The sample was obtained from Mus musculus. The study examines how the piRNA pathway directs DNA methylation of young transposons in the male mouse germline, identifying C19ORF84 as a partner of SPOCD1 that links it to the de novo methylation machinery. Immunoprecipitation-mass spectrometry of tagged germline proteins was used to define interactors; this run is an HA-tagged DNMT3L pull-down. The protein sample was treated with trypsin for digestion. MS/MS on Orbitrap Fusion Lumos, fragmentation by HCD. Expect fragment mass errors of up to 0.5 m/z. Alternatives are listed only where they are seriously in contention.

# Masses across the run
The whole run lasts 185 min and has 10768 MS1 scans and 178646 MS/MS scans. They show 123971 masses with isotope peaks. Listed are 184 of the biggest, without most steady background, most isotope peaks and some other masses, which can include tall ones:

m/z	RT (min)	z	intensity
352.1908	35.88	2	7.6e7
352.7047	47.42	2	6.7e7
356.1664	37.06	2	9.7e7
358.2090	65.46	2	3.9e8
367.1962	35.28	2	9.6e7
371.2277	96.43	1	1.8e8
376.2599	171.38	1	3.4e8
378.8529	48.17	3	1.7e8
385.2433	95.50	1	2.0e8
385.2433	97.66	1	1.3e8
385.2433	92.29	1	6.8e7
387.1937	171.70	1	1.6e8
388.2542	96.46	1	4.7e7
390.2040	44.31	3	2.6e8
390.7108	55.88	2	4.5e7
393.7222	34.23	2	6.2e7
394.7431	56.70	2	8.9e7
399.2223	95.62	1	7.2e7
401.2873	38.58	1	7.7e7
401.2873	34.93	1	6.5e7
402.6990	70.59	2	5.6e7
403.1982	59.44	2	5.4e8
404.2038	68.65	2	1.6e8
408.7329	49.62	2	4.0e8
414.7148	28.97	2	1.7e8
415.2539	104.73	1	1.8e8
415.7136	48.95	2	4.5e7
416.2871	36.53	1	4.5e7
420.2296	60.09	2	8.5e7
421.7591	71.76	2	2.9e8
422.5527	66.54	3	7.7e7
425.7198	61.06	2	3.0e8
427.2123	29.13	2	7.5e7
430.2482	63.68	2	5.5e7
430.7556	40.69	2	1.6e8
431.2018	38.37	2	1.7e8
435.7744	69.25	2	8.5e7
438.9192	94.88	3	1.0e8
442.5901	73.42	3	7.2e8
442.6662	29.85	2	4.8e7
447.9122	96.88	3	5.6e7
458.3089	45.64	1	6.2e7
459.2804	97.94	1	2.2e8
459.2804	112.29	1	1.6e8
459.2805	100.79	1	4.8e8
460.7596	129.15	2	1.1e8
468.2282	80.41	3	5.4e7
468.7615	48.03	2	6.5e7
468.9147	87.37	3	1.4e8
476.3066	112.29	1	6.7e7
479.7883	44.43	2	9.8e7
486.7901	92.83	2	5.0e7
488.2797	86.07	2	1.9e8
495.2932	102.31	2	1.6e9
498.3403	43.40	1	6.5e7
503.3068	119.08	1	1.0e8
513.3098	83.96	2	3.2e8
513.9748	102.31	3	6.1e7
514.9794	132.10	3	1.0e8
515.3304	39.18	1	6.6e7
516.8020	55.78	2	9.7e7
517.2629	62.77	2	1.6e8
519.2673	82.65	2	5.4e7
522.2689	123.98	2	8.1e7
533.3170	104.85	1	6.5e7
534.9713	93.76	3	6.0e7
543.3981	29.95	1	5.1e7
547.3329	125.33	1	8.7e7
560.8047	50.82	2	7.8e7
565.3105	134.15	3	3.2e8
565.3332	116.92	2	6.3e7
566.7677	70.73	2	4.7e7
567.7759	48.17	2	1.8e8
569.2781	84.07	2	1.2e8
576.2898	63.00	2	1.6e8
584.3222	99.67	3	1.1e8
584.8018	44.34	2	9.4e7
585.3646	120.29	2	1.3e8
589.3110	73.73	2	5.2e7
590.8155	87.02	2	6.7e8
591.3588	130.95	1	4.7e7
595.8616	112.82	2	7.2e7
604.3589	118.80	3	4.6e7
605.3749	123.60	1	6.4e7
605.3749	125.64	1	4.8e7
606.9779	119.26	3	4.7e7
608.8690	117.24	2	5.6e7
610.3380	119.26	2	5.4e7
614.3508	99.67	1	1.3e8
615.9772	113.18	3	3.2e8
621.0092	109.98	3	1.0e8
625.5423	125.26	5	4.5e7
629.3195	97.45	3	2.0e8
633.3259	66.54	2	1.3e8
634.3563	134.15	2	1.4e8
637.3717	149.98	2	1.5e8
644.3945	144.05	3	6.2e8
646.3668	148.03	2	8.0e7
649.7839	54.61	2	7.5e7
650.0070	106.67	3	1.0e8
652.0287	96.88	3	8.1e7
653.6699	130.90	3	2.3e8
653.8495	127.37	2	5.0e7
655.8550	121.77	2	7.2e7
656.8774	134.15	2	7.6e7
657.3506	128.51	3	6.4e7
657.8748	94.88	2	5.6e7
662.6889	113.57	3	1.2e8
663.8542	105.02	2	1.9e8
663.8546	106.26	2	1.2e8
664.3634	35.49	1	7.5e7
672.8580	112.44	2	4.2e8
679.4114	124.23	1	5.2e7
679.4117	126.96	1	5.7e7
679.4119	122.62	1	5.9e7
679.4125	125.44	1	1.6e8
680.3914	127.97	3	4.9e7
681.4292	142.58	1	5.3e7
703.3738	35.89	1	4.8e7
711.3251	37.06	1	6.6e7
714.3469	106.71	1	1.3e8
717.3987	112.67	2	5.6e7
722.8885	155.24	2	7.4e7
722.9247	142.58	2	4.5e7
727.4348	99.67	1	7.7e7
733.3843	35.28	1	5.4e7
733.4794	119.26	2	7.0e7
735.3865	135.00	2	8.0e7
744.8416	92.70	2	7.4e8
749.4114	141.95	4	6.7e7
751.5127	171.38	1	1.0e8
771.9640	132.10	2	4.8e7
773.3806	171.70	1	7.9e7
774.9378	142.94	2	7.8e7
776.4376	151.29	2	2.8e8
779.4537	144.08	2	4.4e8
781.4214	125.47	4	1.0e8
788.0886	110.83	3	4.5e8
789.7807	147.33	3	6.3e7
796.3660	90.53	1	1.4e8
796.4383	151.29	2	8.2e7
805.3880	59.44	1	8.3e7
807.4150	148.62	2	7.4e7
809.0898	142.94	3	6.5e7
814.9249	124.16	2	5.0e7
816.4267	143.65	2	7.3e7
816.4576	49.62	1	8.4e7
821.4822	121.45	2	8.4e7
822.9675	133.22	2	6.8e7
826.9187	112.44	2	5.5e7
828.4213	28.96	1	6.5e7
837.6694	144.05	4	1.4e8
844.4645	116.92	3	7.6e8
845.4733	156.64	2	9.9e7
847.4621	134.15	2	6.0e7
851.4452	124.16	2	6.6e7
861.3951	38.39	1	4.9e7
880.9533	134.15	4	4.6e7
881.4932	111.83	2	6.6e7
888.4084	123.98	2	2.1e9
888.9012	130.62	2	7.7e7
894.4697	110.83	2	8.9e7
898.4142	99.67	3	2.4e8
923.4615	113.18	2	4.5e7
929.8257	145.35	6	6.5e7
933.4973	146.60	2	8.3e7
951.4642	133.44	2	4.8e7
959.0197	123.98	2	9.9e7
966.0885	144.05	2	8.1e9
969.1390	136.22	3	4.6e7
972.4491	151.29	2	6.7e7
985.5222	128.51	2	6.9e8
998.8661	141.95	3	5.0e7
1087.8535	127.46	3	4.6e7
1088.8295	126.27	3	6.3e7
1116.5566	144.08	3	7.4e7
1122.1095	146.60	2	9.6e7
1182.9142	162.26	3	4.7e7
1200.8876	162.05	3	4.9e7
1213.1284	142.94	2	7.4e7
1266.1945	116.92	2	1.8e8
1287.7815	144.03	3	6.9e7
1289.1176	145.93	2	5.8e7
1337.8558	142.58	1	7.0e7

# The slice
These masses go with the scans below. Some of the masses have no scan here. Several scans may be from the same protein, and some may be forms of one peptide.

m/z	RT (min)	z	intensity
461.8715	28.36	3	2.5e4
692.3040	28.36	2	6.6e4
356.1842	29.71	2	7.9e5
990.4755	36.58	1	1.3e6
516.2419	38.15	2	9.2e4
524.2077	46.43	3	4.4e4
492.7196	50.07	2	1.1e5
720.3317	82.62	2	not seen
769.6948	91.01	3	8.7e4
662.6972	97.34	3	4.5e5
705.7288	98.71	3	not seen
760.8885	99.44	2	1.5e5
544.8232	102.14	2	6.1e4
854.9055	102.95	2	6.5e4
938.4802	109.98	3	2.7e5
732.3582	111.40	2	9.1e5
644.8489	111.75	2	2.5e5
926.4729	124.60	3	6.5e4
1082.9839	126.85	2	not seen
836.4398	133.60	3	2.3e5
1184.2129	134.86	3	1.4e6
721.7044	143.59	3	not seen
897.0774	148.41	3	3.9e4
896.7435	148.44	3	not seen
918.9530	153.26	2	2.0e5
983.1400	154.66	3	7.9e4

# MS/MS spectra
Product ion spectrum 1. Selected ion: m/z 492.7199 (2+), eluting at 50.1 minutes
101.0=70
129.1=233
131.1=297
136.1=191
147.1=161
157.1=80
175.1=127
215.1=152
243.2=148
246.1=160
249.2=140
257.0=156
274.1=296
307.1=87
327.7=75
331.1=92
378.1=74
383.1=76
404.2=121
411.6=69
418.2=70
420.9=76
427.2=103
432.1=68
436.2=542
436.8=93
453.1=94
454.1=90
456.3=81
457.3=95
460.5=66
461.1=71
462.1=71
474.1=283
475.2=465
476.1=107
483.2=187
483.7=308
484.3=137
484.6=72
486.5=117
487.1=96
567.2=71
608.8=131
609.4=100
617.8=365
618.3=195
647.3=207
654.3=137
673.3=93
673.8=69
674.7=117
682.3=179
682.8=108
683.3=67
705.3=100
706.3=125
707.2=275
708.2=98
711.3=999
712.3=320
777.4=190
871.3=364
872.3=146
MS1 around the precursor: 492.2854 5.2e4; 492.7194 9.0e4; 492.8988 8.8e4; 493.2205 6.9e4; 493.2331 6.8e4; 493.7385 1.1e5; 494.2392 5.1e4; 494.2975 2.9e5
Call: LC[+57.0215]GSIM[+15.9949]C[+57.0215]K
Reliability: 99%
Not ruled out: nothing close
Marked peaks:
147.1 y1
307.1 y2
567.2 y4
654.3 y5
327.7 y5^2
711.3 y6
871.3 y7
274.1 b2
331.1 b3
418.2 b4
129.1 y1-18
246.1 a2
436.2 y3-18 or y7^2
483.7 p-18^2
712.3 y6+i
872.3 y7+i

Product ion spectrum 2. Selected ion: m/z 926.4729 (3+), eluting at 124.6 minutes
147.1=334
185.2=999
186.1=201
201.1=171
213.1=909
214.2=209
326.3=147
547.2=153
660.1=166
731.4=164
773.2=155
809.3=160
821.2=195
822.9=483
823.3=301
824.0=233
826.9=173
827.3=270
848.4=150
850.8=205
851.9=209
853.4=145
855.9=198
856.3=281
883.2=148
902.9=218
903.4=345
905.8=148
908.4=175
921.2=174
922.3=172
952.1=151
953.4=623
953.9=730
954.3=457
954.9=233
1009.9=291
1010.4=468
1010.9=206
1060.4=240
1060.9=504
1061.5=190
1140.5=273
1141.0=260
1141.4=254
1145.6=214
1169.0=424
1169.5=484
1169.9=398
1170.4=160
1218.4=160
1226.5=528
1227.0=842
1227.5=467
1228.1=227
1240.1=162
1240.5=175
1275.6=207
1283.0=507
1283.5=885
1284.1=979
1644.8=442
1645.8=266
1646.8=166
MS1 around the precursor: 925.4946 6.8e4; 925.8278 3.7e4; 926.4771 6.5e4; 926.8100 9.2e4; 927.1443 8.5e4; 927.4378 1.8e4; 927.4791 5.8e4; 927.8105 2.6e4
Call: IVLDGC[+57.0215]TITC[+57.0215]PC[+57.0215]LEYENRPLLIK
Reliability: 99%
Not ruled out: nothing close
Marked peaks:
147.1 y1
853.4 y7
1145.6 y9
1644.8 y13
822.9 y13^2
903.4 y14^2
953.4 y15^2
1010.4 y16^2
1060.9 y17^2
1140.5 y18^2
1169.5 y19^2
1227.0 y20^2
1283.5 y21^2
855.9 y21^3
213.1 b2
326.3 b3
185.2 a2
731.4 a7
1645.8 y13+i

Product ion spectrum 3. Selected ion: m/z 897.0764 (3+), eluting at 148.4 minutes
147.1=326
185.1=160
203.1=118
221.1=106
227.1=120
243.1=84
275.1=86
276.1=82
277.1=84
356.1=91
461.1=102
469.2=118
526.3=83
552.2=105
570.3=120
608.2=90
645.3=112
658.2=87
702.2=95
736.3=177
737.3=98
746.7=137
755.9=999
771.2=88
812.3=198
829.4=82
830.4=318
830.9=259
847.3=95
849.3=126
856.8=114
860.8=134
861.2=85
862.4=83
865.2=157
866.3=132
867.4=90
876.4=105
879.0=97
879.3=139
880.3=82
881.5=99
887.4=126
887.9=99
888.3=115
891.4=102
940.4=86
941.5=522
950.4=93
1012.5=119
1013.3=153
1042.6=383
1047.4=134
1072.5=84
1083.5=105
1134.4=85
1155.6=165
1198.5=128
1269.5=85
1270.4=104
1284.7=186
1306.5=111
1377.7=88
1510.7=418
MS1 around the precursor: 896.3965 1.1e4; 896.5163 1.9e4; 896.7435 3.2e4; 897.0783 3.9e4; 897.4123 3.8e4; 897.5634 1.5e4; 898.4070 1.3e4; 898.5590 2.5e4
Call: FQDSEEITNIELADAFEQM[+15.9949]WQK via the M+1 peak
Reliability: 98%
Not ruled out: nothing close
Marked peaks:
147.1 y1
275.1 y2
608.2 y4
865.2 y6
1012.5 y7
1083.5 y8
1198.5 y9
1269.5 y10
755.9 y12^2
849.3 b7
950.4 b8
1306.5 b11
1047.4 b9-17
830.4 b15-18^2
461.1 b4-17 or y3
736.3 b6 or y5

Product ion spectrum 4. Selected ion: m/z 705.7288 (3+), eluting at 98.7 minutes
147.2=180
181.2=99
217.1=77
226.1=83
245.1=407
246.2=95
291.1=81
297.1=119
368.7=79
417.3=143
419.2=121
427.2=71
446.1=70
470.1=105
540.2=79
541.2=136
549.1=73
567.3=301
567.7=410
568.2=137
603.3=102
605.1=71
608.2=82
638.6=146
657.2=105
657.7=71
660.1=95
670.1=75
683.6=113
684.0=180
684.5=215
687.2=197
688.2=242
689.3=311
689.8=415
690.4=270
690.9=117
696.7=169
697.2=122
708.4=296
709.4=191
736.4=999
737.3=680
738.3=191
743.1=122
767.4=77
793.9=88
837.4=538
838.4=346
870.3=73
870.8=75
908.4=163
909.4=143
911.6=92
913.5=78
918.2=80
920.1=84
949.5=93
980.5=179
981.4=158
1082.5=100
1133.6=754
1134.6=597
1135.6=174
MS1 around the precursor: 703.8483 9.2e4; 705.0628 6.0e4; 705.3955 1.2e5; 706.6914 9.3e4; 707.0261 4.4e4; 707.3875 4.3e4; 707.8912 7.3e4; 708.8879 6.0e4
Call: no peptide assigned

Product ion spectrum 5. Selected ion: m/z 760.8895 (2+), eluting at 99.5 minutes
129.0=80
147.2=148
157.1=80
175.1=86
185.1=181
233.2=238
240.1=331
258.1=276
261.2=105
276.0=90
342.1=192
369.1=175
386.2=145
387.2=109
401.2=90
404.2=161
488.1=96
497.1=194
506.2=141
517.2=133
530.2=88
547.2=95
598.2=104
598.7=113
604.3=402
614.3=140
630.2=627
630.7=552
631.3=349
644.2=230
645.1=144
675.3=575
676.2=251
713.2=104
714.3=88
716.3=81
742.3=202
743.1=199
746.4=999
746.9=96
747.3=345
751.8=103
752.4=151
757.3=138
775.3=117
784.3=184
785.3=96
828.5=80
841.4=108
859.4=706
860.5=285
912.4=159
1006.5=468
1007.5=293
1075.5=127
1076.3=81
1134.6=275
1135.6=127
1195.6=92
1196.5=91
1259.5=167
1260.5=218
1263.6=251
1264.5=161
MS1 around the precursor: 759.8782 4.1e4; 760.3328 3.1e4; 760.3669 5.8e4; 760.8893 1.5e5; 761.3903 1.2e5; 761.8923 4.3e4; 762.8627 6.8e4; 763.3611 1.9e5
Call: EQEQFLAASLQTR
Reliability: 99%
Not ruled out: nothing close
Marked peaks:
175.1 y1
276.0 y2
404.2 y3
517.2 y4
604.3 y5
675.3 y6
746.4 y7
859.4 y8
1006.5 y9
1134.6 y10
1263.6 y11
775.3 b6
157.1 y1-18
386.2 y3-18
240.1 b2-18
369.1 b3-18
497.1 b4-18
644.2 b5-18
757.3 b6-18
828.5 b7-18
258.1 b2 or y2-18
751.8 p-18^2
676.2 y6+i
860.5 y8+i
1007.5 y9+i
1135.6 y10+i
1264.5 y11+i

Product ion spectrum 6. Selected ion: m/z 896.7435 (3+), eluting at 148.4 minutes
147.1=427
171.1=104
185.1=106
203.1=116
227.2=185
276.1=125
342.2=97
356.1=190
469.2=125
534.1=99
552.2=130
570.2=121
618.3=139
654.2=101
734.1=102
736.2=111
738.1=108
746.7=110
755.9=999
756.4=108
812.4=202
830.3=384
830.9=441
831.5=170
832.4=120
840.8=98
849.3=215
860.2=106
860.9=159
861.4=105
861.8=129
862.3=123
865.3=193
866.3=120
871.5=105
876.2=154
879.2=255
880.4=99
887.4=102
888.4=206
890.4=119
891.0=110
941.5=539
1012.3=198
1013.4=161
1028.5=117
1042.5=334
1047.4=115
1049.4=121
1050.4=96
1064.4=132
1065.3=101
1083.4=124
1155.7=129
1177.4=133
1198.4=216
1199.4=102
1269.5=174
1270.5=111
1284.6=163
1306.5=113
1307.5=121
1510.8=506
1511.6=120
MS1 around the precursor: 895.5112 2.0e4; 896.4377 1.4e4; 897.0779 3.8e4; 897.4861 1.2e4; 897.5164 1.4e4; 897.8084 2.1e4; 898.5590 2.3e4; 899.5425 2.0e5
Call: FQDSEEITNIELADAFEQM[+15.9949]WQK
Reliability: 99%
Not ruled out: nothing close
Marked peaks:
147.1 y1
865.3 y6
1012.3 y7
1083.4 y8
1198.4 y9
1269.5 y10
755.9 y12^2
276.1 b2
849.3 b7
1064.4 b9
1177.4 b10
1306.5 b11
654.2 b11^2
860.9 y14-18^2
1047.4 b9-17
736.2 y5 or b6
830.3 b15-18^2 or b15-17^2
891.0 p-18^3
866.3 y6+i
1013.4 y7+i
1065.3 b9+i
1199.4 y9+i
1270.5 y10+i

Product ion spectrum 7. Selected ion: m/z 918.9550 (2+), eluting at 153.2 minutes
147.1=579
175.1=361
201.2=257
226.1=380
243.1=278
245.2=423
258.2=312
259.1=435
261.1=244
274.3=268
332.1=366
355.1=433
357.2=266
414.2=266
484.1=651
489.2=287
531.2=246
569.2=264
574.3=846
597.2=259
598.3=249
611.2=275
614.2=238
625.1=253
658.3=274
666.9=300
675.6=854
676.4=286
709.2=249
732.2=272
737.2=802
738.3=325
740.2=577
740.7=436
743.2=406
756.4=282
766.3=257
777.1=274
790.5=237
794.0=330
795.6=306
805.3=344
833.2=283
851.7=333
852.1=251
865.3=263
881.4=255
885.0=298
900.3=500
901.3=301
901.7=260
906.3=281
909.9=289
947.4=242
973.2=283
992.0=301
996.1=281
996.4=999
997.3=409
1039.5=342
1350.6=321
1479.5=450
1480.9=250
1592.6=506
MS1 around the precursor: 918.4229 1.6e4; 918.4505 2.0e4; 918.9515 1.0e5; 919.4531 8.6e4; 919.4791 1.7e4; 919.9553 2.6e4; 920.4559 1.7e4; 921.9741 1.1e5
Call: M[+15.9949]LAELYGSDPQEELII
Reliability: 99%
Not ruled out: nothing close
Marked peaks:
245.2 y2
261.1 b2
332.1 b3
574.3 b5
737.2 b6
881.4 b8
996.4 b9
1350.6 b12
1479.5 b13
1592.6 b14
243.1 b2-18
709.2 a6
766.3 a7
909.9 p-18^2
738.3 b6+i
997.3 b9+i

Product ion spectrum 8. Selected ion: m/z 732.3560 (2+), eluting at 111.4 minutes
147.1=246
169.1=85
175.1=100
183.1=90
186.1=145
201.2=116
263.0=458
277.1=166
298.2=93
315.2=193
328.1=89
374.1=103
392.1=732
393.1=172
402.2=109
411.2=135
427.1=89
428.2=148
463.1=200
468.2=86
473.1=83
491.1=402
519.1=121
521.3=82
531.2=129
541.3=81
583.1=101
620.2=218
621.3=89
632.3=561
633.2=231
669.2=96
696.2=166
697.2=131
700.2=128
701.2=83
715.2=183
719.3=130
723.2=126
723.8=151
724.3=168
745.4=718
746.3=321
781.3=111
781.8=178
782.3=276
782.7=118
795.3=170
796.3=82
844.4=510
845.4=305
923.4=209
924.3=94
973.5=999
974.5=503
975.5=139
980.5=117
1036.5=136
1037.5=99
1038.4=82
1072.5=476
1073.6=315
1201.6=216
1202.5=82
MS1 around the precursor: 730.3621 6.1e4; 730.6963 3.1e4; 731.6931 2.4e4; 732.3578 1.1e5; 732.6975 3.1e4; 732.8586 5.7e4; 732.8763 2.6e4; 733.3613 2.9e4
Call: M[+15.9949]DEVEVLTENLR
Reliability: 99%
Not ruled out: nothing close
Marked peaks:
175.1 y1
402.2 y3
531.2 y4
632.3 y5
745.4 y6
844.4 y7
973.5 y8
1072.5 y9
1201.6 y10
263.0 b2
392.1 b3
491.1 b4
620.2 b5
719.3 b6
374.1 b3-18
473.1 b4-18
463.1 a4
723.2 p-18^2
393.1 b3+i
621.3 b5+i
633.2 y5+i
746.3 y6+i
845.4 y7+i
974.5 y8+i
1073.6 y9+i
1202.5 y10+i

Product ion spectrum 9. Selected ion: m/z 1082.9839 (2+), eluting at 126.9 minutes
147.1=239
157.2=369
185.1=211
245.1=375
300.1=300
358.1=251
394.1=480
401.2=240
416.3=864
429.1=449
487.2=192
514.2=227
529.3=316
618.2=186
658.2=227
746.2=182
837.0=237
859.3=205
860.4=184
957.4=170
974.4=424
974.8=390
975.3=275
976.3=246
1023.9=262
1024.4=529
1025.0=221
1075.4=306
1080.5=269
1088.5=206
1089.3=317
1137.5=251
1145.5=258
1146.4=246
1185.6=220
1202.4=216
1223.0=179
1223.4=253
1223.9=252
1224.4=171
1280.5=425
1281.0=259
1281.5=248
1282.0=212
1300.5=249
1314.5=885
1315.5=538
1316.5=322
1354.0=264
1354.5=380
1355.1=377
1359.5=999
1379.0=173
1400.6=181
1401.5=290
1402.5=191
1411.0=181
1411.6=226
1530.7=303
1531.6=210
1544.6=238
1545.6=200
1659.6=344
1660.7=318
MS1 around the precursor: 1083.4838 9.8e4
Call: YDDIEETNYFQ[+0.9840]QASELAK
Reliability: 40%
Not ruled out: YDDIEETN[+0.9840]YFQQASELAK, probability 10%
The doubt is over which residue is modified.
Marked peaks under the best match:
147.1 y1
746.2 y7
1185.6 y10
1400.6 y12
394.1 b3
1401.5 b11-18
618.2 y6 or b5-18

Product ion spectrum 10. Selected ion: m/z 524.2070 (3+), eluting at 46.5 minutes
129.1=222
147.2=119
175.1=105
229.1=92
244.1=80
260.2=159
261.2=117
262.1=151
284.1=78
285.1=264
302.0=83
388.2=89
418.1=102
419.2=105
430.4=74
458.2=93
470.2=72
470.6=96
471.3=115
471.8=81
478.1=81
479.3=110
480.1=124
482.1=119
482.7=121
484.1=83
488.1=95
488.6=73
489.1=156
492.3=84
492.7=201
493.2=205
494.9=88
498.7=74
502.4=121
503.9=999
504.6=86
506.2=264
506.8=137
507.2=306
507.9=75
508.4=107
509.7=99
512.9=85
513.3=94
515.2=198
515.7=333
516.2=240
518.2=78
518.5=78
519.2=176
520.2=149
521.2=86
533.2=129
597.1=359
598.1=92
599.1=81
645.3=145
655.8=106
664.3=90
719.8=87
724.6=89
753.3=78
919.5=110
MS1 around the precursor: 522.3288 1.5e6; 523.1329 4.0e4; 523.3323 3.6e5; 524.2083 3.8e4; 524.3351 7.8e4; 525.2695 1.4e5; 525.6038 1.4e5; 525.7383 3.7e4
Call: no reliable match

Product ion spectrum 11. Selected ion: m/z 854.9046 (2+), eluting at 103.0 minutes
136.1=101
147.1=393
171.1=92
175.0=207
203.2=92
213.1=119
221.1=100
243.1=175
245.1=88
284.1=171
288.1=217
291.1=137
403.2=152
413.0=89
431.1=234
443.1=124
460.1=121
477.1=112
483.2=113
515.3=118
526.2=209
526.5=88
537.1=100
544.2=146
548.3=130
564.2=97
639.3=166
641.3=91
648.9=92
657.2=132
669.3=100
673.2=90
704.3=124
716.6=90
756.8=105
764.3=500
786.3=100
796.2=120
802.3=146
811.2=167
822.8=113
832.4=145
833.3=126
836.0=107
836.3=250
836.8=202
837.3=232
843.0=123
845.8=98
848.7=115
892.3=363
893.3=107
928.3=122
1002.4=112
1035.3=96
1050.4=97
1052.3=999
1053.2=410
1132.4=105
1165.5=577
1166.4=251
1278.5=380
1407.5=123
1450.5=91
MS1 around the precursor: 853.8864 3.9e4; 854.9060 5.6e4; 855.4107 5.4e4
Call: TSLELLC[+57.0215]QGC[+57.0215]SGDIR
Reliability: 99%
Not ruled out: nothing close
Marked peaks:
175.0 y1
288.1 y2
403.2 y3
460.1 y4
764.3 y7
892.3 y8
1052.3 y9
1165.5 y10
1278.5 y11
1407.5 y12
704.3 y12^2
431.1 b4
544.2 b5
657.2 b6
1002.4 b9
443.1 y4-17
171.1 b2-18
284.1 b3-18
413.0 b4-18
526.2 b5-18
639.3 b6-18
928.3 b8-17
845.8 p-18^2
893.3 y8+i
1053.2 y9+i
1166.4 y10+i

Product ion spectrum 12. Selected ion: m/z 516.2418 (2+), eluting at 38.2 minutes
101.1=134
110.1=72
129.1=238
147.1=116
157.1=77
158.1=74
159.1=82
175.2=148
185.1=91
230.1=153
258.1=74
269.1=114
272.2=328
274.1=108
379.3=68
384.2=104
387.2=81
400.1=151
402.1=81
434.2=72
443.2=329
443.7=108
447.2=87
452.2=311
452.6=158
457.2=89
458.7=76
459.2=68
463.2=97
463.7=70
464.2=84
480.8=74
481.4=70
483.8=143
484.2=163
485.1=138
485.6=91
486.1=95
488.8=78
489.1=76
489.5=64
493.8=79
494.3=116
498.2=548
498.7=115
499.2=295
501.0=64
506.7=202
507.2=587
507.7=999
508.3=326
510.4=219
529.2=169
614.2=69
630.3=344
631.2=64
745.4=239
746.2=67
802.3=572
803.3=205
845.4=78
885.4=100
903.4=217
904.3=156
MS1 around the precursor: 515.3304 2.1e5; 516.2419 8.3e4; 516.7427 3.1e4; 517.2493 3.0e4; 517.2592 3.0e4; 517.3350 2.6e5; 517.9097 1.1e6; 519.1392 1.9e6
Call: GATGDTEQPR
Reliability: 99%
Not ruled out: nothing close
Marked peaks:
175.2 y1
272.2 y2
400.1 y3
529.2 y4
630.3 y5
745.4 y6
802.3 y7
903.4 y8
452.2 y8^2
129.1 b2
230.1 b3
402.1 b5
157.1 y1-18
885.4 y8-18
443.2 y8-18^2
269.1 b4-18
384.2 b5-18
614.2 b7-18
101.1 a2
507.2 p-18^2
631.2 y5+i
746.2 y6+i
803.3 y7+i
904.3 y8+i

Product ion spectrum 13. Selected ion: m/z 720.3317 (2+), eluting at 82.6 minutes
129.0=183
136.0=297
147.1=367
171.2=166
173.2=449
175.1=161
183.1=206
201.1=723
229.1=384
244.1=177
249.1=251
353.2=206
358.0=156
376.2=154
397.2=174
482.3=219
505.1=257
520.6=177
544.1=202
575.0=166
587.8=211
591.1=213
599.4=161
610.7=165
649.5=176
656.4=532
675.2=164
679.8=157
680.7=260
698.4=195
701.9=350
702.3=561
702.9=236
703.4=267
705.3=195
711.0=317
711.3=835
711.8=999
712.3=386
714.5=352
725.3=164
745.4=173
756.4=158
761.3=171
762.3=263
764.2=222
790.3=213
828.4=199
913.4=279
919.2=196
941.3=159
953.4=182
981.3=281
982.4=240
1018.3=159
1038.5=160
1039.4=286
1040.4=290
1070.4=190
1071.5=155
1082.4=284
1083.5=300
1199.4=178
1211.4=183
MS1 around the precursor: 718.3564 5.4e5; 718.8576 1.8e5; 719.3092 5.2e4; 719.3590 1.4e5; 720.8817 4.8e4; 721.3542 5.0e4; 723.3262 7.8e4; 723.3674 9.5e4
Call: DIETSEEM[+15.9949]LTQK
Reliability: 99%
Not ruled out: nothing close
Marked peaks:
147.1 y1
376.2 y3
981.3 y8
1082.4 y9
1211.4 y10
229.1 b2
358.0 b3
675.2 b6
129.0 y1-18
201.1 a2
711.3 p-18^2

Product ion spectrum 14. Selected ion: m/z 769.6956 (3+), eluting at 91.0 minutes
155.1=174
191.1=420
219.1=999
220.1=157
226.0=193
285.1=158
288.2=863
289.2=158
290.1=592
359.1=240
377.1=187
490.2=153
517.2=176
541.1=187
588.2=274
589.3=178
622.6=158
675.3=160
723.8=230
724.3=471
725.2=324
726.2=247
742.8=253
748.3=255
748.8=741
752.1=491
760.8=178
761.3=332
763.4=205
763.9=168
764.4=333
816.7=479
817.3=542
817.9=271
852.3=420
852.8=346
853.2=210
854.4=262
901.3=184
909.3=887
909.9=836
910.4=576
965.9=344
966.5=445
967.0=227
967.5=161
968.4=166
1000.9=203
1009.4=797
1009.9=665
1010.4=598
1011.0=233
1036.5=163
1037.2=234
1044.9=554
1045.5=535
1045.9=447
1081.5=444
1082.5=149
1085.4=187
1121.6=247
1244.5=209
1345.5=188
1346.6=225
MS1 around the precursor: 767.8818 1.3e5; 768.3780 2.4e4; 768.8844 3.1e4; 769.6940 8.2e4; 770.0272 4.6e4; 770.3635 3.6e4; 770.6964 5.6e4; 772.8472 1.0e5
Call: M[+15.9949]AASLNAGETTYNLEHANDLR
Reliability: 99%
Not ruled out: nothing close
Marked peaks:
288.2 y2
517.2 y4
588.2 y5
854.4 y7
1081.5 y9
1244.5 y10
622.6 y10^2
1345.5 y11
724.3 y12^2
817.3 y14^2
852.3 y15^2
909.3 y16^2
966.5 y17^2
1009.4 y18^2
1044.9 y19^2
219.1 b2
290.1 b3
377.1 b4
490.2 b5
675.3 b7
359.1 b4-18
191.1 a2
763.9 p-18^3
1082.5 y9+i

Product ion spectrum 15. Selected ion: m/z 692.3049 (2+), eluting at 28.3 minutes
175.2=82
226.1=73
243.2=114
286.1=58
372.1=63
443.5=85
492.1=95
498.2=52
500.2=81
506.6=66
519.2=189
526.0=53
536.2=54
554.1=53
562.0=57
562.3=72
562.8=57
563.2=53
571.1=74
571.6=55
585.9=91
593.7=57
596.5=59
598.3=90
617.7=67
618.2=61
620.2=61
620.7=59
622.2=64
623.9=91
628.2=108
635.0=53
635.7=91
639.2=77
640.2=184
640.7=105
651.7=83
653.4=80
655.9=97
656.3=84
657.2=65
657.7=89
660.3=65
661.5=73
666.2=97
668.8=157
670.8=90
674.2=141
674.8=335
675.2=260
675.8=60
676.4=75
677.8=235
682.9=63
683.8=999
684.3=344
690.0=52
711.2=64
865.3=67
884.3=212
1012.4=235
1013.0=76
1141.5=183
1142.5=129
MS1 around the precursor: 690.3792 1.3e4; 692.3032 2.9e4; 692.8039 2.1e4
Call: NQEQNNHNTER
Reliability: 99%
Not ruled out: nothing close
Marked peaks:
175.2 y1
519.2 y4
656.3 y5
884.3 y7
1012.4 y8
506.6 y8^2
1141.5 y9
635.7 y10^2
243.2 b2
372.1 b3
500.2 b4
865.3 b7
286.1 y2-18
639.2 y5-17
226.1 b2-17
711.2 b6-17
684.3 p-17^2
1142.5 y9+i

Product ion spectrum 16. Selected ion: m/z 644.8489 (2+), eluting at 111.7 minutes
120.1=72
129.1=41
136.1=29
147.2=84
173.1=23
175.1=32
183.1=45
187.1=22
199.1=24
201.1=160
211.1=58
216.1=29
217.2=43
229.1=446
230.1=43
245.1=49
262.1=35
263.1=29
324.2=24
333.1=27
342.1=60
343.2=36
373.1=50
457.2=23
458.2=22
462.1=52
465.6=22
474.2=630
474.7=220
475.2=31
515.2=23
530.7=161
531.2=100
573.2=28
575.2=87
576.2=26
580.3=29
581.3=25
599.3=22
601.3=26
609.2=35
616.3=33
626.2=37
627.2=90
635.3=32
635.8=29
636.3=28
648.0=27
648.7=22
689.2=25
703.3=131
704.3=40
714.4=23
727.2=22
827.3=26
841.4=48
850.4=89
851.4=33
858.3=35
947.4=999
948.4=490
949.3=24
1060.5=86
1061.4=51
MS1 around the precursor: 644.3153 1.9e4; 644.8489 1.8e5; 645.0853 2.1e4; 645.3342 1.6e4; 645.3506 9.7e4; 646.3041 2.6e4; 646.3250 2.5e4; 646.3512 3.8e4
Call: EVIPFQLEASR
Reliability: 99%
Not ruled out: nothing close
Marked peaks:
175.1 y1
262.1 y2
333.1 y3
462.1 y4
575.2 y5
703.3 y6
850.4 y7
947.4 y8
474.2 y8^2
1060.5 y9
530.7 y9^2
580.3 y10^2
229.1 b2
342.1 b3
714.4 b6
827.3 b7
245.1 y2-17
211.1 b2-18
324.2 b3-18
201.1 a2
635.8 p-18^2
120.1 immonium F
576.2 y5+i
704.3 y6+i
851.4 y7+i
948.4 y8+i
1061.4 y9+i

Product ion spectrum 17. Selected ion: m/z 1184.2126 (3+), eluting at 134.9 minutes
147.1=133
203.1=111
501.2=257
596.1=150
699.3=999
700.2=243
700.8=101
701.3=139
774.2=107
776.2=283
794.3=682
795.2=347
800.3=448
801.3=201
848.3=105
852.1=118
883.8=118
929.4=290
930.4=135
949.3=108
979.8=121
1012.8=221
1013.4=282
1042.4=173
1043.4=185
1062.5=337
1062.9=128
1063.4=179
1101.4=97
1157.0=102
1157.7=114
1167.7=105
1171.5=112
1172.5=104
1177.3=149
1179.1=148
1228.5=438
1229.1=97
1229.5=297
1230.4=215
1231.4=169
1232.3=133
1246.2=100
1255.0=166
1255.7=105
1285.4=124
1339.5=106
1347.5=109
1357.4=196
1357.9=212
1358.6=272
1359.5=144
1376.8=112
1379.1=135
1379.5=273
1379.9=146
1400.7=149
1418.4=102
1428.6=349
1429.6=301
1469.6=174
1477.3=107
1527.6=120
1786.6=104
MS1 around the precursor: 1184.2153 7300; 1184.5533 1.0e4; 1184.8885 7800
Call: AQGSHDPTPPPSLDM[+15.9949]FAEEVAEGELETPTPTQR
Reliability: 99%
Not ruled out: nothing close
Marked peaks:
501.2 y4
699.3 y6
800.3 y7
929.4 y8
1042.4 y9
1171.5 y10
1228.5 y11
1357.4 y12
1428.6 y13
1527.6 y14
1379.5 y25^2
596.1 b6
794.3 b8
1285.4 b13
700.8 b14^2
774.2 b15^2
848.3 b16^2
883.8 b17^2
1012.8 b19^2
1062.5 b20^2
1255.0 b24^2
776.2 b8-18
700.2 y6+i
795.2 b8+i
801.3 y7+i
930.4 y8+i

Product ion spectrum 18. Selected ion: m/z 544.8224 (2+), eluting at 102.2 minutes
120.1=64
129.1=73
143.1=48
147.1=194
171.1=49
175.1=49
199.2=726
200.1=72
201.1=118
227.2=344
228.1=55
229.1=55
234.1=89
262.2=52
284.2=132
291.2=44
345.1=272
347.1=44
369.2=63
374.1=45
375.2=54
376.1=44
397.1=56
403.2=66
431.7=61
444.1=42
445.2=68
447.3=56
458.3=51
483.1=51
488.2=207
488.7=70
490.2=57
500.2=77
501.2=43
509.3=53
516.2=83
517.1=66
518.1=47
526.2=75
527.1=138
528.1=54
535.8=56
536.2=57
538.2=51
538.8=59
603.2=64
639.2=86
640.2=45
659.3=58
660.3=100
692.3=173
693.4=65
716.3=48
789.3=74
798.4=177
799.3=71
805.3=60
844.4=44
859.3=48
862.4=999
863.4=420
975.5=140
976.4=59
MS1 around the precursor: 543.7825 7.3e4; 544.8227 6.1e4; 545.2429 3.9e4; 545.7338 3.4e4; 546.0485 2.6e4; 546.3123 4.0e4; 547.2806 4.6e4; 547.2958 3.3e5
Call: LLGLM[+15.9949]SLPTK
Reliability: 99%
Not ruled out: nothing close
Marked peaks:
147.1 y1
345.1 y3
458.3 y4
692.3 y6
805.3 y7
403.2 y7^2
862.4 y8
431.7 y8^2
975.5 y9
488.2 y9^2
227.2 b2
284.2 b3
397.1 b4
129.1 y1-18
844.4 y8-18
526.2 b5-18
199.2 a2
369.2 a4
516.2 a5
535.8 p-18^2
693.4 y6+i
863.4 y8+i
976.4 y9+i

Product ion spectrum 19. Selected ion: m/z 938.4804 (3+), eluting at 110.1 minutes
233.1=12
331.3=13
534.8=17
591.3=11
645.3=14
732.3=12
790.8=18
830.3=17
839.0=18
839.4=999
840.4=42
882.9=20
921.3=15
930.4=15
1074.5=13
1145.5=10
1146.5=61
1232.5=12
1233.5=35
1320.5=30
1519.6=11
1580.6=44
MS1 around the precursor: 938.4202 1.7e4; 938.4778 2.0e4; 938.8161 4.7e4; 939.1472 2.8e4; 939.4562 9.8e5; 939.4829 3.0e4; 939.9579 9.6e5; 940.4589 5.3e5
Call: M[+15.9949]IPKPEEINLLTGESATQQQIEAEK
Reliability: 80%
Not ruled out: nothing close
Marked peaks:
1145.5 y10
1232.5 y11
1519.6 y14

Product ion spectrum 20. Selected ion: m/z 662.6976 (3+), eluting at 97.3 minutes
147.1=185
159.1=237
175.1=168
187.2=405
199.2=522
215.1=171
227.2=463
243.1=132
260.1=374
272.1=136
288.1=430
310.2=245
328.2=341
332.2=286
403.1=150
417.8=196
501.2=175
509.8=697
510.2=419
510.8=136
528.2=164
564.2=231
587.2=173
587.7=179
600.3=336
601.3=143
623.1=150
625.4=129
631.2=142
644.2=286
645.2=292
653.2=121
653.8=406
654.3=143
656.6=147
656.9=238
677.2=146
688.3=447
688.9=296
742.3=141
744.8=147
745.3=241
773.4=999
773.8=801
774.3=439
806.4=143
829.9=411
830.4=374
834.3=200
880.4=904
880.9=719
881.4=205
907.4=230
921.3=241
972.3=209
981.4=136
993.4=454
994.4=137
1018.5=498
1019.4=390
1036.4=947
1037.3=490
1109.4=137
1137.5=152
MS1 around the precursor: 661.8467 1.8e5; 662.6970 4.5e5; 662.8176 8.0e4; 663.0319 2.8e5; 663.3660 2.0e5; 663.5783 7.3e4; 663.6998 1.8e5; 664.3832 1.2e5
Call: ILTLGLNQDPSPHPNTLR
Reliability: 99%
Not ruled out: nothing close
Marked peaks:
175.1 y1
288.1 y2
600.3 y5
834.3 y7
417.8 y7^2
921.3 y8
1018.5 y9
509.8 y9^2
631.2 y11^2
688.3 y12^2
745.3 y13^2
773.4 y14^2
829.9 y15^2
880.4 y16^2
227.2 b2
328.2 b3
742.3 b14^2
310.2 b3-18
199.2 a2
625.4 b12^2 or y17^3
656.9 p-18^3
601.3 y5+i
1019.4 y9+i

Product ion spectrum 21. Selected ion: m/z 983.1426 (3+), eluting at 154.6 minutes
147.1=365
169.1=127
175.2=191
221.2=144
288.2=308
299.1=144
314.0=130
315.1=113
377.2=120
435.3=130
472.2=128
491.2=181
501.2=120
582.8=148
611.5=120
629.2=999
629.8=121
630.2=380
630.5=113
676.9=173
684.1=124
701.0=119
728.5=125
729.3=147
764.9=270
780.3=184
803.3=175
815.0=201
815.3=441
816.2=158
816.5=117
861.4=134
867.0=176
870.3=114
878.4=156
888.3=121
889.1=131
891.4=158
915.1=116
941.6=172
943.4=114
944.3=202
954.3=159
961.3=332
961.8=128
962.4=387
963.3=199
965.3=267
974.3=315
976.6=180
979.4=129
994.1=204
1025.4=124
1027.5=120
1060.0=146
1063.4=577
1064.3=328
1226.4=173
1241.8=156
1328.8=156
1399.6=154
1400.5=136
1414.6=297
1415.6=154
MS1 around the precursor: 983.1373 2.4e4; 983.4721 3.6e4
Call: LEDINDNFPVFTQSTYTFSVPEDIR
Reliability: 90%
Not ruled out: nothing close
Marked peaks:
175.2 y1
288.2 y2
629.2 y5
815.3 y7
962.4 y8
1063.4 y9
1226.4 y10
1414.6 y12
994.1 y17^2
961.3 b8
861.4 b15^2
943.4 b16^2 or b8-18
944.3 b8-17 or y8-18
816.2 y7+i
963.3 y8+i
1064.3 y9+i
1415.6 y12+i

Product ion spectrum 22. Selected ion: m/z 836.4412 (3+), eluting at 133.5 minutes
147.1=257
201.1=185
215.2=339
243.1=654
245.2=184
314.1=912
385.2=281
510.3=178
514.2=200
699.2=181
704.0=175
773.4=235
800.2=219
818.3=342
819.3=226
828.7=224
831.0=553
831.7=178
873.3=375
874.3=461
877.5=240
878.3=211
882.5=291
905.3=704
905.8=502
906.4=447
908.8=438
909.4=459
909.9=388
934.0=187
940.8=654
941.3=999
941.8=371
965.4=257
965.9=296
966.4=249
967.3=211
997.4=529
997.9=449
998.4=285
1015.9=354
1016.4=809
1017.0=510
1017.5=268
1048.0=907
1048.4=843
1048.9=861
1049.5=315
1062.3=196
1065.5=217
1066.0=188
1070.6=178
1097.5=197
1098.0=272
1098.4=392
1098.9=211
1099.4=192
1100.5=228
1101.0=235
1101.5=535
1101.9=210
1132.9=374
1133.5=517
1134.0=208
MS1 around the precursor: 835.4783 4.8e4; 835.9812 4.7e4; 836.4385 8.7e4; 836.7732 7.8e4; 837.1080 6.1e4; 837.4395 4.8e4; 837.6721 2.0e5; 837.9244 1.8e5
Call: LEAVTLASM[+15.9949]LM[+15.9949]EENFLRPVGVR
Reliability: 90%
Not ruled out: nothing close
Marked peaks:
905.3 y15^2
941.3 y16^2
997.4 y17^2
1048.0 y18^2
699.2 y18^3
1098.0 y19^2
1133.5 y20^2
243.1 b2
314.1 b3
514.2 b5
510.3 y5-17
215.2 a2
385.2 a4

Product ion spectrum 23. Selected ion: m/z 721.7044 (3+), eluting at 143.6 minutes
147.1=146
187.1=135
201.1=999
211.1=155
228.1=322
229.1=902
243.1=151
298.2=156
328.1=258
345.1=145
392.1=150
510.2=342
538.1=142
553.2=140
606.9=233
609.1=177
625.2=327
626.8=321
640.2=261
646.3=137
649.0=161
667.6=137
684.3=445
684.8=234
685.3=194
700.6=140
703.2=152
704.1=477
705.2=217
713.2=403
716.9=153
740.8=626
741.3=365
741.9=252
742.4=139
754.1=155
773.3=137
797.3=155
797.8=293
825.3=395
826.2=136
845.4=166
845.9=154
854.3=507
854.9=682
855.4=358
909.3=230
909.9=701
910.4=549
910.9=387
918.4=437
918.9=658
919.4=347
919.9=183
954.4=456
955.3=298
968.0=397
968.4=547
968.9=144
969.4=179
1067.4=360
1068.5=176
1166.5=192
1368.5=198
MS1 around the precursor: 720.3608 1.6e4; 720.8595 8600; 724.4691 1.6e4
Call: DLVQNLLDGKIEAEDFTSR
Reliability: 99%
Not ruled out: nothing close
Marked peaks:
510.2 y4
625.2 y5
825.3 y7
954.4 y8
1067.4 y9
626.8 y11^2
684.3 y12^2
740.8 y13^2
797.8 y14^2
854.9 y15^2
918.9 y16^2
968.0 y17^2
229.1 b2
328.1 b3
345.1 y3-18
845.4 y15-18^2
211.1 b2-18
553.2 b5-17
201.1 a2
826.2 y7+i
955.3 y8+i
1068.5 y9+i

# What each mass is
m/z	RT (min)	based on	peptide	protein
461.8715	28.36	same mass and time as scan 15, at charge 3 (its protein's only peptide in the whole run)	NQEQNNHNTER	Ednra (rests on one peptide)
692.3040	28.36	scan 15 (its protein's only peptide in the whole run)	NQEQNNHNTER	Ednra (rests on one peptide)
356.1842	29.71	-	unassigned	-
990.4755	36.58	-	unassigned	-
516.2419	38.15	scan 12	GATGDTEQPR	Dnttip1
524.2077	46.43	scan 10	unassigned	-
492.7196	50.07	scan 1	LC[+57.0215]GSIM[+15.9949]C[+57.0215]K	Rbsn
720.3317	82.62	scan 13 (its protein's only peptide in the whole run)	DIETSEEM[+15.9949]LTQK	Ikbip (rests on one peptide)
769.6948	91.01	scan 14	M[+15.9949]AASLNAGETTYNLEHANDLR	Rbsn
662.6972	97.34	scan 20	ILTLGLNQDPSPHPNTLR	Rbsn
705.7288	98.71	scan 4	unassigned	-
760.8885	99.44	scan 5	EQEQFLAASLQTR	Rbsn
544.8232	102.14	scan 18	LLGLM[+15.9949]SLPTK	Rbsn
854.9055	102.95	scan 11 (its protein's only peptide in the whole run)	TSLELLC[+57.0215]QGC[+57.0215]SGDIR	Rad17 (rests on one peptide)
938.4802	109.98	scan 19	M[+15.9949]IPKPEEINLLTGESATQQQIEAEK (uncertain)	Clptm1l, if the peptide is right
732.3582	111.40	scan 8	M[+15.9949]DEVEVLTENLR	Rbsn
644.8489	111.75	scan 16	EVIPFQLEASR	Rbsn
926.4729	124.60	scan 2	IVLDGC[+57.0215]TITC[+57.0215]PC[+57.0215]LEYENRPLLIK	Plek2
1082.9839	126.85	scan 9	YDDIEETNYFQ[+0.9840]QASELAK (only a guess)	Ndufs1, if the peptide is right
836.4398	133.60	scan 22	LEAVTLASM[+15.9949]LM[+15.9949]EENFLRPVGVR	Plek2
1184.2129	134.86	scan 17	AQGSHDPTPPPSLDM[+15.9949]FAEEVAEGELETPTPTQR	Cd2bp2
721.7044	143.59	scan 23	DLVQNLLDGKIEAEDFTSR	Taf4
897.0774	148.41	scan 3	FQDSEEITNIELADAFEQM[+15.9949]WQK via the M+1 peak	Pigk
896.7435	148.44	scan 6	FQDSEEITNIELADAFEQM[+15.9949]WQK	Pigk
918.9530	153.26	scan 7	M[+15.9949]LAELYGSDPQEELII	Cdh5
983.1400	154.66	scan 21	LEDINDNFPVFTQSTYTFSVPEDIR	Cdh5

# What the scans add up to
- Scans 1, 5, 8, 14, 16, 18 and 20: 7 peptides of Rabenosyn-5 (Rbsn, Q80Y56). These scans cover residues 180-187, 298-318, 335-352, 369-378, 532-544, 552-562 and 758-769 of its 783 residues.
- Scans 2 and 22: 2 peptides of Pleckstrin-2 (Plek2, Q9WV52). These scans cover residues 51-73 and 178-199 of its 353 residues.
- Scans 7 and 21: 2 peptides of Cadherin-5 (Cdh5, P55284). These scans cover residues 246-270 and 769-784 of its 784 residues.